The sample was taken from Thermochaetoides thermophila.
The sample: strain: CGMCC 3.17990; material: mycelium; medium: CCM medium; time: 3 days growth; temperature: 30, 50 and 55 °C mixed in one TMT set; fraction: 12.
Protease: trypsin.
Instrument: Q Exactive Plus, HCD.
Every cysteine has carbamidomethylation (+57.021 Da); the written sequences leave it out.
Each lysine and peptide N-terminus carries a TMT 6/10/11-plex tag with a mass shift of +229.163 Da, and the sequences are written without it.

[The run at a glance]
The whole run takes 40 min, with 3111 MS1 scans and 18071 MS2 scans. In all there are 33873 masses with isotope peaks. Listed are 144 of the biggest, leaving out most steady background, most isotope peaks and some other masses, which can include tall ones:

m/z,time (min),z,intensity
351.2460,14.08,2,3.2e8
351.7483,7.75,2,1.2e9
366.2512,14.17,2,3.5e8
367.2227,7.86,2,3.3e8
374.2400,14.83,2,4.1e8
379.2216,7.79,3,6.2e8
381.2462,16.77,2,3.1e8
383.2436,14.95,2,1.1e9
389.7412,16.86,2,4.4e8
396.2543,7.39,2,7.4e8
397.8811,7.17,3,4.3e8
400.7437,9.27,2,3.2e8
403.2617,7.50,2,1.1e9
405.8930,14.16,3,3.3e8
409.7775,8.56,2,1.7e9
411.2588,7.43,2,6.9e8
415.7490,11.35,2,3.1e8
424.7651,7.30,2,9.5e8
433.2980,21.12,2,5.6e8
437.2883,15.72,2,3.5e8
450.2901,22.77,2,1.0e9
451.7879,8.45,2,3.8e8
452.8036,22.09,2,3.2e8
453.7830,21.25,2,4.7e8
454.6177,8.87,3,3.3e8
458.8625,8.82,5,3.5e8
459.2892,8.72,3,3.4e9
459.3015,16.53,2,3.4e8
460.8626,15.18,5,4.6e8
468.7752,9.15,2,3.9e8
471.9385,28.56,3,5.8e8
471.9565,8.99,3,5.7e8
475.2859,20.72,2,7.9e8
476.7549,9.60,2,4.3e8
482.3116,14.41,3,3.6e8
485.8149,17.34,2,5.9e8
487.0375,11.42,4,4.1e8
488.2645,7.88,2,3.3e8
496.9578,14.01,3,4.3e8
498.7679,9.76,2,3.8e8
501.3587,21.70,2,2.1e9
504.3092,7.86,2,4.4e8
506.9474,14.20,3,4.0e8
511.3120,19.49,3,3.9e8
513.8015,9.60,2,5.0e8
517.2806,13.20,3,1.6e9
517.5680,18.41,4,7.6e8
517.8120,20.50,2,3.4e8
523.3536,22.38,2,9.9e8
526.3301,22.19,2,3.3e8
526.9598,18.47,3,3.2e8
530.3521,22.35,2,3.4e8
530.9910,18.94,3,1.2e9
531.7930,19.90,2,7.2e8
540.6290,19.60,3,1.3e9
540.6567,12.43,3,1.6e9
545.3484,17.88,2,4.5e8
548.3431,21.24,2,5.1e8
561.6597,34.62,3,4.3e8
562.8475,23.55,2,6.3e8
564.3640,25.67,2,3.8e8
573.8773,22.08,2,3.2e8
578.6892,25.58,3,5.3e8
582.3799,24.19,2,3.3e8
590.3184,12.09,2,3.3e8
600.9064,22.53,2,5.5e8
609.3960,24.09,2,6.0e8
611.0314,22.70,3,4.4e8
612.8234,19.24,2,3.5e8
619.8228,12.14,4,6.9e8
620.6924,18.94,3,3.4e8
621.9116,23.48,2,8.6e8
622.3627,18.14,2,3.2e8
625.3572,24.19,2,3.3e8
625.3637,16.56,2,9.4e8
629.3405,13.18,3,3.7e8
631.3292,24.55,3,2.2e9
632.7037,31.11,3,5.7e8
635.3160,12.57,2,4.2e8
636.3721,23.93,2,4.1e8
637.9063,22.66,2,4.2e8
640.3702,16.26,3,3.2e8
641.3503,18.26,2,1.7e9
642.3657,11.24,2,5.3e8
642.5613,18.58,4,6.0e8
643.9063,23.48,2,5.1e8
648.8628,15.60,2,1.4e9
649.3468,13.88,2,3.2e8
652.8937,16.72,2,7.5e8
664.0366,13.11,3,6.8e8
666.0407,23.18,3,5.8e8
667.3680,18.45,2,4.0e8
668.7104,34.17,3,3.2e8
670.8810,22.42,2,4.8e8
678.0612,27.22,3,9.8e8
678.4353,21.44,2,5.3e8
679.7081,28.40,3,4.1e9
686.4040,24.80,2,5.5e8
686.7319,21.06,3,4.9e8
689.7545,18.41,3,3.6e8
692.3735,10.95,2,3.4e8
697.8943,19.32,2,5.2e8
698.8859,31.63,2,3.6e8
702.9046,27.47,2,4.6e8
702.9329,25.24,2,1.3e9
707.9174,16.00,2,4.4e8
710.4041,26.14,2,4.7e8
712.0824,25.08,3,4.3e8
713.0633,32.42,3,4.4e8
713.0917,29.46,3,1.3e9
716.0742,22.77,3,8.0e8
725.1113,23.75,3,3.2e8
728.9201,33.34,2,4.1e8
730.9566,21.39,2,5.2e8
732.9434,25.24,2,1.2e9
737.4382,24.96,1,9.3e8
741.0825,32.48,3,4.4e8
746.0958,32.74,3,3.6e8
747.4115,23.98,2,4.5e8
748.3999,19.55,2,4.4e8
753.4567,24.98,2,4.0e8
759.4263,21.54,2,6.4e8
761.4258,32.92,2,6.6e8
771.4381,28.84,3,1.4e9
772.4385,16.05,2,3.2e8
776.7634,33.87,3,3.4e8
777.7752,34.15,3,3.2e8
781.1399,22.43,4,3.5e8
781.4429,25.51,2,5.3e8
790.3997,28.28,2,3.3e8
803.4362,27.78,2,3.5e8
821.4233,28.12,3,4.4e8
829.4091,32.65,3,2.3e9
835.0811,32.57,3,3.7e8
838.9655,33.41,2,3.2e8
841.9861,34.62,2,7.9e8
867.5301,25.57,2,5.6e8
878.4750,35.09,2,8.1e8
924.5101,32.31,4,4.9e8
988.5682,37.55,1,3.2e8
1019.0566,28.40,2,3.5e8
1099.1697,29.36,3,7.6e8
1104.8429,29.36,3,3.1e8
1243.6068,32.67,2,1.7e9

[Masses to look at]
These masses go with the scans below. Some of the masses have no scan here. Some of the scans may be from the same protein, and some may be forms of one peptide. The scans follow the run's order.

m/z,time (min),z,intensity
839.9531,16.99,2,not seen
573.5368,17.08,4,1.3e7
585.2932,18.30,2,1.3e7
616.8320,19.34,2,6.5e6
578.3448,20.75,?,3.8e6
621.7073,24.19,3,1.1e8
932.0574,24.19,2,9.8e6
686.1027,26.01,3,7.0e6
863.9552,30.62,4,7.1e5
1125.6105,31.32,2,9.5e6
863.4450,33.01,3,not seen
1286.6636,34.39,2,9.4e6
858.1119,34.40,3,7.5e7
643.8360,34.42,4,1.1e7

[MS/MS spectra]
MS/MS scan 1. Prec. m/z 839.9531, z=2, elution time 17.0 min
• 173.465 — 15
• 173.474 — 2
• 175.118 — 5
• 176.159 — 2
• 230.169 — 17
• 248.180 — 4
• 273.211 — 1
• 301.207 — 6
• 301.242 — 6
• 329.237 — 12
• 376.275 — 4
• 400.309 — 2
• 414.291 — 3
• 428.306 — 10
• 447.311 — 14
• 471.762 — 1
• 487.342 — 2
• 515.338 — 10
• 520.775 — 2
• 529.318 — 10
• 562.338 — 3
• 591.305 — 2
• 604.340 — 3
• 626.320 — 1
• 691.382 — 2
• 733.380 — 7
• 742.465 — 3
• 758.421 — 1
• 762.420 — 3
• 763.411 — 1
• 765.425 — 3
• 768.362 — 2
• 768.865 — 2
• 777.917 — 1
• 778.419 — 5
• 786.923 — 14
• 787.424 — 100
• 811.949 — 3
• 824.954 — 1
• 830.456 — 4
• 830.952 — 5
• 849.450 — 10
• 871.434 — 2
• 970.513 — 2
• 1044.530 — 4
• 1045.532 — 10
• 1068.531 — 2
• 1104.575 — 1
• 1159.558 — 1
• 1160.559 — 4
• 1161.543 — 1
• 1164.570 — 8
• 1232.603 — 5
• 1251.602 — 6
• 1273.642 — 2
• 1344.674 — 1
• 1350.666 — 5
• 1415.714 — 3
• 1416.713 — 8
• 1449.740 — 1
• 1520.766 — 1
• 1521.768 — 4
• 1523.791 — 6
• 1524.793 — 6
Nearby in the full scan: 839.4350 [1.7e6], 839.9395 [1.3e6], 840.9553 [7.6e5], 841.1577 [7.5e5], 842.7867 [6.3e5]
Candidate peptides:
* VVSPW[+31.9898]SAEDAK, very likely
Source protein: Pyruvate dehydrogenase E1 component subunit beta, mitochondrial (CTHT_0006350, G0RYE0, Chaetomium thermophilum)
Identified fragments: whole tag = 230.169, a1 = 301.242, b1 = 329.237, y1 = 376.275, a2 = 400.309, b2 = 428.306, y2 = 447.311, a3 = 487.342, b3 = 515.338, y3 = 562.338, y4 = 691.382, y5 = 762.420, b5 = 830.456, prec-H2O 2+ = 830.952, y6 = 849.450, b7-H2O = 970.513, y8 = 1164.570, b9 = 1232.603, y9 = 1251.602, y10 = 1350.666

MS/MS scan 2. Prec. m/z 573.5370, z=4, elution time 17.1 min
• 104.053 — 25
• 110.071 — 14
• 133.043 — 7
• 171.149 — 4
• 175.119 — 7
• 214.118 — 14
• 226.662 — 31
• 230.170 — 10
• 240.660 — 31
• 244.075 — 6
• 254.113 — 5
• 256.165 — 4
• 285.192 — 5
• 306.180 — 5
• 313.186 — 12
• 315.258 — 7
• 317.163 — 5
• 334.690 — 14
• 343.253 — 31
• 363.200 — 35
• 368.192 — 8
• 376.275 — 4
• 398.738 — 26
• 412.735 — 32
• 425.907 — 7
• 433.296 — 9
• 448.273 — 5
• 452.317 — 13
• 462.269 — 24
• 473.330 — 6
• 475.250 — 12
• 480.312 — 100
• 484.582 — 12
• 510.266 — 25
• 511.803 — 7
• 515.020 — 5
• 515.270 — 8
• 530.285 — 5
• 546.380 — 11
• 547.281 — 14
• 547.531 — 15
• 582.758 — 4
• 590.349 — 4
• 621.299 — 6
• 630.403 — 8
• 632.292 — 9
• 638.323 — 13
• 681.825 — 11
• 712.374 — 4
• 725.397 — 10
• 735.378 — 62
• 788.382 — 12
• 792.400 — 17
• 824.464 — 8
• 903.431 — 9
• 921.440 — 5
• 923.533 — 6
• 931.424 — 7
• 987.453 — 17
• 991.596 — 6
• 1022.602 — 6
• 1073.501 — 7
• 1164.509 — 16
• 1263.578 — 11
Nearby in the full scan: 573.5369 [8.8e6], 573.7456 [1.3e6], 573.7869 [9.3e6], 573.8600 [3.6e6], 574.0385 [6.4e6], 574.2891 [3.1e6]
Candidate peptides: no reliable match

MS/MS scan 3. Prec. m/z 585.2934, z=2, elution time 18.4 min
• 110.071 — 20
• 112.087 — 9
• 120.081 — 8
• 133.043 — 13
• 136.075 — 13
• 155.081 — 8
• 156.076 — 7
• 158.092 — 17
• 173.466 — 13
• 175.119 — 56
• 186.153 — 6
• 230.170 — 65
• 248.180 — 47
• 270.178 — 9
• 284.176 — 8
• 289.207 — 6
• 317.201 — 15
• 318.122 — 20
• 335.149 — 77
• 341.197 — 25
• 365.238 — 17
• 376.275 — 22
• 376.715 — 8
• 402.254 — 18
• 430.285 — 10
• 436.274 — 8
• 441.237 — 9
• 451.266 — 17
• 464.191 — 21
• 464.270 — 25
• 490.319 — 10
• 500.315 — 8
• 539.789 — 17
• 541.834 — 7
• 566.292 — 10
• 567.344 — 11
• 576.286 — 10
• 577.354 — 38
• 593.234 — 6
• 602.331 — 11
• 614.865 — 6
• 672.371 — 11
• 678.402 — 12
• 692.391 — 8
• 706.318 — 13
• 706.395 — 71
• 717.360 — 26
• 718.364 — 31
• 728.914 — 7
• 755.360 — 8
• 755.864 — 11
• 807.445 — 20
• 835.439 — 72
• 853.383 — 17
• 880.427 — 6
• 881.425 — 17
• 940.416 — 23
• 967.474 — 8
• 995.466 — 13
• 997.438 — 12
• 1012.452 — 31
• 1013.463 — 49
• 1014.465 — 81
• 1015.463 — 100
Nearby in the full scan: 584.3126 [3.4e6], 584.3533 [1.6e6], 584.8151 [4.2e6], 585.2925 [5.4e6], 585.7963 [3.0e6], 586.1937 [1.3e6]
Candidate peptides:
* SFLEECR, near certain
Source protein: Asl1-like glycosyl hydrolase catalytic domain-containing protein (CTHT_0064700, G0SG17, Chaetomium thermophilum)
Identified fragments: Imm-R-NH3 = 112.087, Imm-F = 120.081, Imm-C(cam) = 133.043, y1-NH3 = 158.092, y1 = 175.119, whole tag = 230.170, a1 = 289.207, b1 = 317.201, y2-NH3 = 318.122, y2 = 335.149, a2 = 436.274, y3 = 464.191, b2 = 464.270, prec-H2O 2+ = 576.286, b3 = 577.354, y4 = 593.234, a4 = 678.402, y5 = 706.318, b4 = 706.395, a5 = 807.445, b5 = 835.439, y6 = 853.383, a6 = 967.474, b6 = 995.466

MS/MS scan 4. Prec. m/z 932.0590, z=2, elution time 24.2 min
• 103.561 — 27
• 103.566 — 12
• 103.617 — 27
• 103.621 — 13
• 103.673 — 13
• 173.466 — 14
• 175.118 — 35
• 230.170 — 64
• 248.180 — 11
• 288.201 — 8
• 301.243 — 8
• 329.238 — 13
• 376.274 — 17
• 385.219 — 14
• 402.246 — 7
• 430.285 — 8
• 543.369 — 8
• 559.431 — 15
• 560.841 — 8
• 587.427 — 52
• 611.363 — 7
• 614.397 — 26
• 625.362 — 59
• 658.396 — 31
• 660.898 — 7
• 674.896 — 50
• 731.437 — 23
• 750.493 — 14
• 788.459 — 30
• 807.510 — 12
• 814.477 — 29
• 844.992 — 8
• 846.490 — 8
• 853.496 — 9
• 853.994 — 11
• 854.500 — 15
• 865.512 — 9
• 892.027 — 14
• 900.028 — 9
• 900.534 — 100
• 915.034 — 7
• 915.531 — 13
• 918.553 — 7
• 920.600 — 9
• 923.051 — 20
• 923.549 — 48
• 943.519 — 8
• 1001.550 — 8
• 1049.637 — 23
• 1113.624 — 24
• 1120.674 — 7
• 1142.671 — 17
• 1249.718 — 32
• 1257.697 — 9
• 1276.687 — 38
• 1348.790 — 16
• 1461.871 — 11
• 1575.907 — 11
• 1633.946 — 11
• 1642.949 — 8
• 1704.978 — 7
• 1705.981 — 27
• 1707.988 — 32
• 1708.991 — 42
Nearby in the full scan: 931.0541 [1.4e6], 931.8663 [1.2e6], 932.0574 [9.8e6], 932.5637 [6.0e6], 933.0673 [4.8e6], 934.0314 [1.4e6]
Candidate peptides:
* KYGIEAEVINLR, near certain
Source protein: Pyruvate dehydrogenase E1 component subunit beta, mitochondrial (CTHT_0006350, G0RYE0, Chaetomium thermophilum)
Identified fragments: y1 = 175.118, whole tag = 230.170, y2 = 288.201, y3-NH3 = 385.219, y3 = 402.246, a1 = 559.431, b6 2+ = 560.841, b1 = 587.427, y5 = 614.397, b7 2+ = 625.362, b8 2+ = 674.896, b9 2+ = 731.437, b2 = 750.493, b10 2+ = 788.459, b3 = 807.510, y7 = 814.477, b4 = 920.600, prec-H2O 2+ = 923.051, prec-NH3 2+ = 923.549, y8 = 943.519, b5 = 1049.637, y10 = 1113.624, b6 = 1120.674, b7 = 1249.718, y11 = 1276.687, b8 = 1348.790, b9 = 1461.871, b10 = 1575.907

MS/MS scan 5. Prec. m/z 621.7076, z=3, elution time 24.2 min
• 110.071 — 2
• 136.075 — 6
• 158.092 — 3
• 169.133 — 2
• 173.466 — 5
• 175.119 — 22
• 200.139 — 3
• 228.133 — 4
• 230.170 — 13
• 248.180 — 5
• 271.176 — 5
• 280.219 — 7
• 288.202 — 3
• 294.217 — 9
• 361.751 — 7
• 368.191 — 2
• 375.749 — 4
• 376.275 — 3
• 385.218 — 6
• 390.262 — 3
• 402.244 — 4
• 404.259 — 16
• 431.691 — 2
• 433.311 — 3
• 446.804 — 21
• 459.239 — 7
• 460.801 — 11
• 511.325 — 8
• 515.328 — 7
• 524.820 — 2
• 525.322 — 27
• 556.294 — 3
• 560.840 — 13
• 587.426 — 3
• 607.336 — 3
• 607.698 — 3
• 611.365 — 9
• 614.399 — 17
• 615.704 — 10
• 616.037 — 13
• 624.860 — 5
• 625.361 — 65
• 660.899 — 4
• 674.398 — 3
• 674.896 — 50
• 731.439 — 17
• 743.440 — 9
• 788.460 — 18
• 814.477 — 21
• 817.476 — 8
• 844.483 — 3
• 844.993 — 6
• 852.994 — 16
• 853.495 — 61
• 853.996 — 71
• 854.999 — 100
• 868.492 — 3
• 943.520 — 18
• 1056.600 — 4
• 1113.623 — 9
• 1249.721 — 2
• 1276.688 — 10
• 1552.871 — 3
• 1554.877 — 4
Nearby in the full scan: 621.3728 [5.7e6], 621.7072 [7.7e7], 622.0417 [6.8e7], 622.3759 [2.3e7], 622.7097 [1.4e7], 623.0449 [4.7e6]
Same neutral mass as scan 4, at another charge and at about the same time. Shared peaks include scan 4's y1, y2, y3, y5, y7, y8, y10 and y11.
Candidate peptides:
* KYGIEAEVINLR, near certain
Source protein: Pyruvate dehydrogenase E1 component subunit beta, mitochondrial (CTHT_0006350, G0RYE0, Chaetomium thermophilum)
Identified fragments: Imm-Y = 136.075, y1-NH3 = 158.092, y1 = 175.119, int(IN-CO) = 200.139, int(IN) = 228.133, whole tag = 230.170, y2-NH3 = 271.176, y2 = 288.202, b1 2+ = 294.217, b2 2+ = 375.749, y3-NH3 = 385.218, y3 = 402.244, b3 2+ = 404.259, b4 2+ = 460.801, y4 = 515.328, b5 2+ = 525.322, b6 2+ = 560.840, b1 = 587.426, y5 = 614.399, prec-H2O 3+ = 615.704, prec-NH3 3+ = 616.037, b7 2+ = 625.361, b8 2+ = 674.896, b9 2+ = 731.439, y6 = 743.440, b10 2+ = 788.460, y7 = 814.477, y8 = 943.520, y9 = 1056.600, y10 = 1113.623, b7 = 1249.721, y11 = 1276.688

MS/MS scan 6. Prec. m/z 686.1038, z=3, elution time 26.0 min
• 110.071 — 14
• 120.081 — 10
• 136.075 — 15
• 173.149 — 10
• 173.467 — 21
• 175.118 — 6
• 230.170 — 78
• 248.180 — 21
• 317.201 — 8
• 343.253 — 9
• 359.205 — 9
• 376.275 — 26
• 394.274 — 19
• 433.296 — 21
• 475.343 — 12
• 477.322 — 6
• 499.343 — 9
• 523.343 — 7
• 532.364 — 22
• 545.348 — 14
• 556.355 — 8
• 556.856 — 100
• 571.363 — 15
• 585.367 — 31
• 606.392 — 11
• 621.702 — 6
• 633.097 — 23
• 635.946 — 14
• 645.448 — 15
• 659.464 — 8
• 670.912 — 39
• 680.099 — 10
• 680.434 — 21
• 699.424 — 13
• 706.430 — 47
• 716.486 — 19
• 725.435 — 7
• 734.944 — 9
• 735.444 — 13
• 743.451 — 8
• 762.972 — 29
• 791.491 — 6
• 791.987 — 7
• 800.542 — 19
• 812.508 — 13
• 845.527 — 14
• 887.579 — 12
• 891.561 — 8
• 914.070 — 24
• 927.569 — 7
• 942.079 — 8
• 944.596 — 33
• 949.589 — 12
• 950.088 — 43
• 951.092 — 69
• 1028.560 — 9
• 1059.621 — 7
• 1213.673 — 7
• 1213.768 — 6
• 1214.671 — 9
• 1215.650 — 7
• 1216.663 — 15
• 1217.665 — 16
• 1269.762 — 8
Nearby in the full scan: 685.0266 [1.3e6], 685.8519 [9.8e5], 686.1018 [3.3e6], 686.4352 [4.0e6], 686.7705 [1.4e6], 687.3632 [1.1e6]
Candidate peptides: unidentified

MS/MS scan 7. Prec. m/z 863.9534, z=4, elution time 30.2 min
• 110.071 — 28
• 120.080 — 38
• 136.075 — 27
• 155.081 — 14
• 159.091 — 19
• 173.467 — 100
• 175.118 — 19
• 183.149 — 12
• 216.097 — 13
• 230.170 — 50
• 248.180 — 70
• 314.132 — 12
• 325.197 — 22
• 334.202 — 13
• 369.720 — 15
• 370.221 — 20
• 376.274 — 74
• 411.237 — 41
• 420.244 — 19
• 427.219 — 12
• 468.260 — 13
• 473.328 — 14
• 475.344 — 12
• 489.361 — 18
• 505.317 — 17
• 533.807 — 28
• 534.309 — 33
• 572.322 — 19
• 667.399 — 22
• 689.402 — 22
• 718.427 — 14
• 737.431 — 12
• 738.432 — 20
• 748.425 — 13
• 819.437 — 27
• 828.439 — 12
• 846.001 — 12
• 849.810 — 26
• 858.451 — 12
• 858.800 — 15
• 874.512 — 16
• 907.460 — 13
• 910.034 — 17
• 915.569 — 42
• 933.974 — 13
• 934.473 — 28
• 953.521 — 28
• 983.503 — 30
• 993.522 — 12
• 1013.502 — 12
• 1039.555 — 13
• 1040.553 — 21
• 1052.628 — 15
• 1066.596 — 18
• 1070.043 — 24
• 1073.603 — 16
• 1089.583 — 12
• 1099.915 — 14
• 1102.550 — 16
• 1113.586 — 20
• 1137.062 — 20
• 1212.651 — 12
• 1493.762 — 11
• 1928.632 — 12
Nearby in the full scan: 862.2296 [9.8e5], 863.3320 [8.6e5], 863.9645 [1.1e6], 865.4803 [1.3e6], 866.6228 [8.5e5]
Candidate peptides:
* APPTAATNLIAGGGAGM[+15.9949]MEALVCHPLDTIK with an M+1 precursor, toss-up
* APPTAATNLIAGGGAGMM[+15.9949]EALVCHPLDTIK with an M+1 precursor, toss-up
The fragments leave the site open.
Source protein: Putative mitochondrial succinate-fumarate transporter protein (CTHT_0021790, G0S3M5, Chaetomium thermophilum)
Identified fragments under the best match: Imm-H = 110.071, whole tag = 230.170, y1 = 376.274, int(PLDT) = 427.219, y2 = 489.361, b5 = 667.399, b6 = 738.432, y11 2+ = 748.425, y6 = 915.569, b8 = 953.521, y7 = 1052.628, b9 = 1066.596, y20 2+ = 1137.062, y8 = 1212.651

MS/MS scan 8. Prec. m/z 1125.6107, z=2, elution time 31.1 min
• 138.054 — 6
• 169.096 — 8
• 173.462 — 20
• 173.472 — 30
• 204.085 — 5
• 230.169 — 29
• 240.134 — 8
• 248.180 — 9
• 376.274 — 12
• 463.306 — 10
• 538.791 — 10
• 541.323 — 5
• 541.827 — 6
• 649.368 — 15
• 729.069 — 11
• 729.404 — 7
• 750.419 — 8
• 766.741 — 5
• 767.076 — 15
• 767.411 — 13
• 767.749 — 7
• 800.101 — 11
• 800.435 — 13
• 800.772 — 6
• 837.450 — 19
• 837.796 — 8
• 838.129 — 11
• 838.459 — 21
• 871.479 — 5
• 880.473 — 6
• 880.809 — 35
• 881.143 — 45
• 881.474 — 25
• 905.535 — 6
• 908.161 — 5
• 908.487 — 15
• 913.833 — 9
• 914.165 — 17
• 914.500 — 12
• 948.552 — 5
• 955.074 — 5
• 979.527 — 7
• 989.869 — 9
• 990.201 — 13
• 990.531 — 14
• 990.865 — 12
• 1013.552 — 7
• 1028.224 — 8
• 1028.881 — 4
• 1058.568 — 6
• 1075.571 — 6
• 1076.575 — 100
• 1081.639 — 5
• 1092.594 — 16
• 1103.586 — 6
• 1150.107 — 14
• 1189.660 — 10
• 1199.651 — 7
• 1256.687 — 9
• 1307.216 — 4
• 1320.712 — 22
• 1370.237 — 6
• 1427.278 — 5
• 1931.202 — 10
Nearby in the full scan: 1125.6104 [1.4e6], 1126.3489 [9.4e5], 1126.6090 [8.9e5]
Candidate peptides: unidentified

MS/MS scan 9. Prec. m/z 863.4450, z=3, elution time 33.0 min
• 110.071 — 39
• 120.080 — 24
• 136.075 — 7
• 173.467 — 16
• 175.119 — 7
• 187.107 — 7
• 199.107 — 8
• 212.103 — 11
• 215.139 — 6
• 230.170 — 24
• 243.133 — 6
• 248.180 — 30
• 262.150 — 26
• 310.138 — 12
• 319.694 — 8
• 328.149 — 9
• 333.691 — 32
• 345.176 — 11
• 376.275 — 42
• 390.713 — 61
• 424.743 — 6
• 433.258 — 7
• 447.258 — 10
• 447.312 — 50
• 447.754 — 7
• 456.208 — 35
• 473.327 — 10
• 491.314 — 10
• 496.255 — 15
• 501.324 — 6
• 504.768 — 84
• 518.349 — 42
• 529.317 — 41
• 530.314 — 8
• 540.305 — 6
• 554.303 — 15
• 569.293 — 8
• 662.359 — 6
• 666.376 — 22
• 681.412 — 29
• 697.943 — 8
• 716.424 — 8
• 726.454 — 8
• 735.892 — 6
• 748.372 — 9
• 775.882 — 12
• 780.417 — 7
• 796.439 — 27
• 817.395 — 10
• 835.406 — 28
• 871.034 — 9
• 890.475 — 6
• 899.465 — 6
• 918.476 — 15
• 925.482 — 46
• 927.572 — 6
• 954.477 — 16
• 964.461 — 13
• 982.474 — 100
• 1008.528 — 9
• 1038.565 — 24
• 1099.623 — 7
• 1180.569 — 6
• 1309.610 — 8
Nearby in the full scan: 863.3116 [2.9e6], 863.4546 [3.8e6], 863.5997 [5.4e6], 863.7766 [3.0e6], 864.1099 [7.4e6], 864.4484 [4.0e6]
Candidate peptides:
* LEEM[+15.9949]SFPTEQLIEDYAAK, near certain
Source protein: Pyruvate dehydrogenase E1 component subunit beta, mitochondrial (CTHT_0006350, G0RYE0, Chaetomium thermophilum)
Identified fragments: Imm-F = 120.080, Imm-Y = 136.075, whole tag = 230.170, int(PTE-H2O) = 310.138, int(PTE) = 328.149, y1 = 376.275, y2 = 447.312, int(PTEQ) = 456.208, y3-NH3 = 501.324, y3 = 518.349, int(PTEQL) = 569.293, y4 = 681.412, b4 = 748.372, y5 = 796.439, b5-H2O = 817.395, b5 = 835.406, b6-CH4SO = 918.476, y6 = 925.482, a6 = 954.477, b6-H2O = 964.461, b6 = 982.474, y7 = 1038.565, b8 = 1180.569, b9 = 1309.610

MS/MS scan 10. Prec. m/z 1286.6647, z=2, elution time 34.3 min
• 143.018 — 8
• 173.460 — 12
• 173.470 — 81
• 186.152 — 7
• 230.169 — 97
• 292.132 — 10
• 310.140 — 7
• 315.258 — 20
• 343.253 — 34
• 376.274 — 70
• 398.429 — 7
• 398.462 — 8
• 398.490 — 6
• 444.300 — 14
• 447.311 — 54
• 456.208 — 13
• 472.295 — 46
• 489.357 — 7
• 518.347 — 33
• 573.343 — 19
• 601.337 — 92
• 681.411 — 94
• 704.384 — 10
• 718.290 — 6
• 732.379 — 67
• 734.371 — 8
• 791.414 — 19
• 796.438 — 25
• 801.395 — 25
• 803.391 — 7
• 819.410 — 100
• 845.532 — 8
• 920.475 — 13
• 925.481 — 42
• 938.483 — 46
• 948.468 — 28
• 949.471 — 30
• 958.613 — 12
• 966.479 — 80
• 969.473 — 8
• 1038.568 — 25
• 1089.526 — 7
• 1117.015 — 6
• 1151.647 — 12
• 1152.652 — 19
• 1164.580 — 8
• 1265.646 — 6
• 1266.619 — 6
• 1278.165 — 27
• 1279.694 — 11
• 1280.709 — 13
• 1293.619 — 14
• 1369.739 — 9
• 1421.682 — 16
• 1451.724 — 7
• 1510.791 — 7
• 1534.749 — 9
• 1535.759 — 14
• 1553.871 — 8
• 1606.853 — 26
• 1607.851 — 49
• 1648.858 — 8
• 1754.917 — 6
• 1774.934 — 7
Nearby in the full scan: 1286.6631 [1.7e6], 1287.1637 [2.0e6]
Relative to scan 9, the neutral mass is about 16.00 Da lighter. The peaks in common include scan 9's y1, y2, y3, y4, y5, y6 and y7. Shifted by that mass: that scan's b4 to 732.379, b5 to 819.410, b6 to 966.479, b8 to 1164.580, b9 to 1293.619.
Candidate peptides:
* LEEMSFPTEQLIEDYAAK, near certain
Source protein: Pyruvate dehydrogenase E1 component subunit beta, mitochondrial (CTHT_0006350, G0RYE0, Chaetomium thermophilum)
Identified fragments: whole tag = 230.169, a1 = 315.258, b1 = 343.253, y1 = 376.274, a2 = 444.300, y2 = 447.311, int(PTEQ) = 456.208, b2 = 472.295, y3 = 518.347, a3 = 573.343, b3 = 601.337, y4 = 681.411, a4 = 704.384, b4 = 732.379, a5 = 791.414, y5 = 796.438, b5-H2O = 801.395, b5 = 819.410, y6 = 925.481, a6 = 938.483, b6-H2O = 948.468, b6-H2O 13C = 949.471, b6 = 966.479, y7 = 1038.568, y8 = 1151.647, b8 = 1164.580, y9 = 1279.694, b9 = 1293.619, b10 = 1421.682, b11 = 1534.749, b11 13C = 1535.759, y12 = 1606.853, y12 13C = 1607.851

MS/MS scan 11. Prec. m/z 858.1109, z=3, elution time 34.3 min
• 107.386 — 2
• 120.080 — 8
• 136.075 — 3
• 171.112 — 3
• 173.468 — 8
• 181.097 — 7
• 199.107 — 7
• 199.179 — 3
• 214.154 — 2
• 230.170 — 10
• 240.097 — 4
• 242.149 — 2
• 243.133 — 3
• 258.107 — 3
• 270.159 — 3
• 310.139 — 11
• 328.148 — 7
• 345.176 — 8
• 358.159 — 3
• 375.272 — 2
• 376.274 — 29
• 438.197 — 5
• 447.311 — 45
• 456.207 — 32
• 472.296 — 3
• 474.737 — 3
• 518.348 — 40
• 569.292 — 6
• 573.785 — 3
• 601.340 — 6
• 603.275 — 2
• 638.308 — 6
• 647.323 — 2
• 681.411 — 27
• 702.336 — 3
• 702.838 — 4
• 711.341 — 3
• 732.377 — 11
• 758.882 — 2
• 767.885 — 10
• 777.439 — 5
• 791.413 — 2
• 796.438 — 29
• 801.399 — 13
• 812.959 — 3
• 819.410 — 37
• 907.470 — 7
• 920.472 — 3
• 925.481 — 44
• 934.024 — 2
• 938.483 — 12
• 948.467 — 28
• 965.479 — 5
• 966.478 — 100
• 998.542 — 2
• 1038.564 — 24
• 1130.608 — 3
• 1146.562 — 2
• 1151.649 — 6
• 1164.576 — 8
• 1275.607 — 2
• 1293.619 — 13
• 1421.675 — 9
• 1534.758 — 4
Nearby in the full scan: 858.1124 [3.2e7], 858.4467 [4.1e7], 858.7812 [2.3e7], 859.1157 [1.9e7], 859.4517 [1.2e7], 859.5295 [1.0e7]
Same neutral mass as scan 10, at another charge and at about the same time. The peaks in common include scan 10's y1, y2, y3, y4, y5, y6, y7 and y8.
Candidate peptides:
* LEEMSFPTEQLIEDYAAK, near certain
Source protein: Pyruvate dehydrogenase E1 component subunit beta, mitochondrial (CTHT_0006350, G0RYE0, Chaetomium thermophilum)
Identified fragments: Imm-F = 120.080, Imm-Y = 136.075, int(PT-CO) = 171.112, int(PT-H2O) = 181.097, int(PT) = 199.107, int(QL-CO) = 214.154, whole tag = 230.170, int(EQ-H2O) = 240.097, int(QL) = 242.149, int(IE) = 243.133, int(EQ) = 258.107, int(PTE-H2O) = 310.139, int(PTE) = 328.148, int(IED) = 358.159, y1 = 376.274, y2 = 447.311, int(PTEQ) = 456.207, b2 = 472.296, y3 = 518.348, int(PTEQL) = 569.292, b3 = 601.340, y4 = 681.411, b4 = 732.377, a5 = 791.413, y5 = 796.438, b5-H2O = 801.399, b5 = 819.410, y6-H2O = 907.470, y6 = 925.481, a6 = 938.483, b6-H2O = 948.467, b6 = 966.478, y7 = 1038.564, b8-H2O = 1146.562, y8 = 1151.649, b8 = 1164.576, b9-H2O = 1275.607, b9 = 1293.619, b10 = 1421.675, b11 = 1534.758

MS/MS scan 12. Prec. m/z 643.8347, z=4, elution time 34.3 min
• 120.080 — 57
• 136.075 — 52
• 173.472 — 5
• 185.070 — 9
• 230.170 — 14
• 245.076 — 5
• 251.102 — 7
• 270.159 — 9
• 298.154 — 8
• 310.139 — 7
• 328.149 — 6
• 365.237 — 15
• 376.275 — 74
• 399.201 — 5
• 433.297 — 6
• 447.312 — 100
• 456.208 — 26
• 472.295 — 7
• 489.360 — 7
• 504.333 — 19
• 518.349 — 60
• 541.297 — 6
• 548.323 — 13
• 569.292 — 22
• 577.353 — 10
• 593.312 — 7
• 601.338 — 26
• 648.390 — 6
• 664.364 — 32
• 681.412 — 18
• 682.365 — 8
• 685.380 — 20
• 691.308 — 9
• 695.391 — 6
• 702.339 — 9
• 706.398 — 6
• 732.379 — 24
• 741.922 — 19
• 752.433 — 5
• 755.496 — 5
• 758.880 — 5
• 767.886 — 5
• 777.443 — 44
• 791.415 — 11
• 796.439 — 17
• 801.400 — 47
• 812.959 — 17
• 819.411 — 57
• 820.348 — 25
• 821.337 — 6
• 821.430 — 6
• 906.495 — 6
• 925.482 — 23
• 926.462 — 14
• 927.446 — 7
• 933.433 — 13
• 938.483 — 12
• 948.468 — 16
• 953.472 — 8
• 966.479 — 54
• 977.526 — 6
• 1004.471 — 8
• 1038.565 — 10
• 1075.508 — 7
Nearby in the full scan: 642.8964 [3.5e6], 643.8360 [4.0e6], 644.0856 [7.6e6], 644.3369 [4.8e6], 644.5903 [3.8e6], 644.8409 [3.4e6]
The same neutral mass as scan 11, at another charge and at about the same time. The peaks in common include that scan's b6, y1, y2, y3, y4, y5, y6 and y7.
Candidate peptides:
* LEEMSFPTEQLIEDYAAK, near certain
Source protein: Pyruvate dehydrogenase E1 component subunit beta, mitochondrial (CTHT_0006350, G0RYE0, Chaetomium thermophilum)
Identified fragments: Imm-F = 120.080, Imm-Y = 136.075, whole tag = 230.170, int(ED) = 245.076, int(PTE-H2O) = 310.139, int(PTE) = 328.149, y1 = 376.275, y2 = 447.312, int(PTEQ) = 456.208, b2 = 472.295, y3 = 518.349, int(PTEQL) = 569.292, b3 = 601.338, y4 = 681.412, b4 = 732.379, a5 = 791.415, y5 = 796.439, b5-H2O = 801.400, b5 = 819.411, y6 = 925.482, a6 = 938.483, b6-H2O = 948.468, b6 = 966.479, y7 = 1038.565

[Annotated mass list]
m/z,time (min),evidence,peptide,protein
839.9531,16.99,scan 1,VVSPW[+31.9898]SAEDAK,CTHT_0006350
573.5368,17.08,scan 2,unlabelled,-
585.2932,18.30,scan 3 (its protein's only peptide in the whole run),SFLEECR,Asl1-like glycosyl hydrolase catalytic domain-containing protein (G0SG17) (rests on one peptide)
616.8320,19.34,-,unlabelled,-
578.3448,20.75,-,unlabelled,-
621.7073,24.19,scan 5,KYGIEAEVINLR,CTHT_0006350
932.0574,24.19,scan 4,KYGIEAEVINLR,CTHT_0006350
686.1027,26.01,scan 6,unlabelled,-
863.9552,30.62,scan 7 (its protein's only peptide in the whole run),APPTAATNLIAGGGAGM[+15.9949]MEALVCHPLDTIK with an M+1 precursor (site uncertain),Putative mitochondrial succinate-fumarate transporter protein (G0S3M5) (rests on one peptide)
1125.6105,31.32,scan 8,unlabelled,-
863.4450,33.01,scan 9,LEEM[+15.9949]SFPTEQLIEDYAAK,CTHT_0006350
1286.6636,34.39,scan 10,LEEMSFPTEQLIEDYAAK,CTHT_0006350
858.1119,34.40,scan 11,LEEMSFPTEQLIEDYAAK,CTHT_0006350
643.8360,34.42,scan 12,LEEMSFPTEQLIEDYAAK,CTHT_0006350

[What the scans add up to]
- Scans 1, 4, 5, 9, 10, 11 and 12: 3 peptides of Pyruvate dehydrogenase E1 component subunit beta, mitochondrial (CTHT_0006350, G0RYE0, Chaetomium thermophilum). These scans cover residues 197-207, 282-293 and 361-378 of its 382 residues.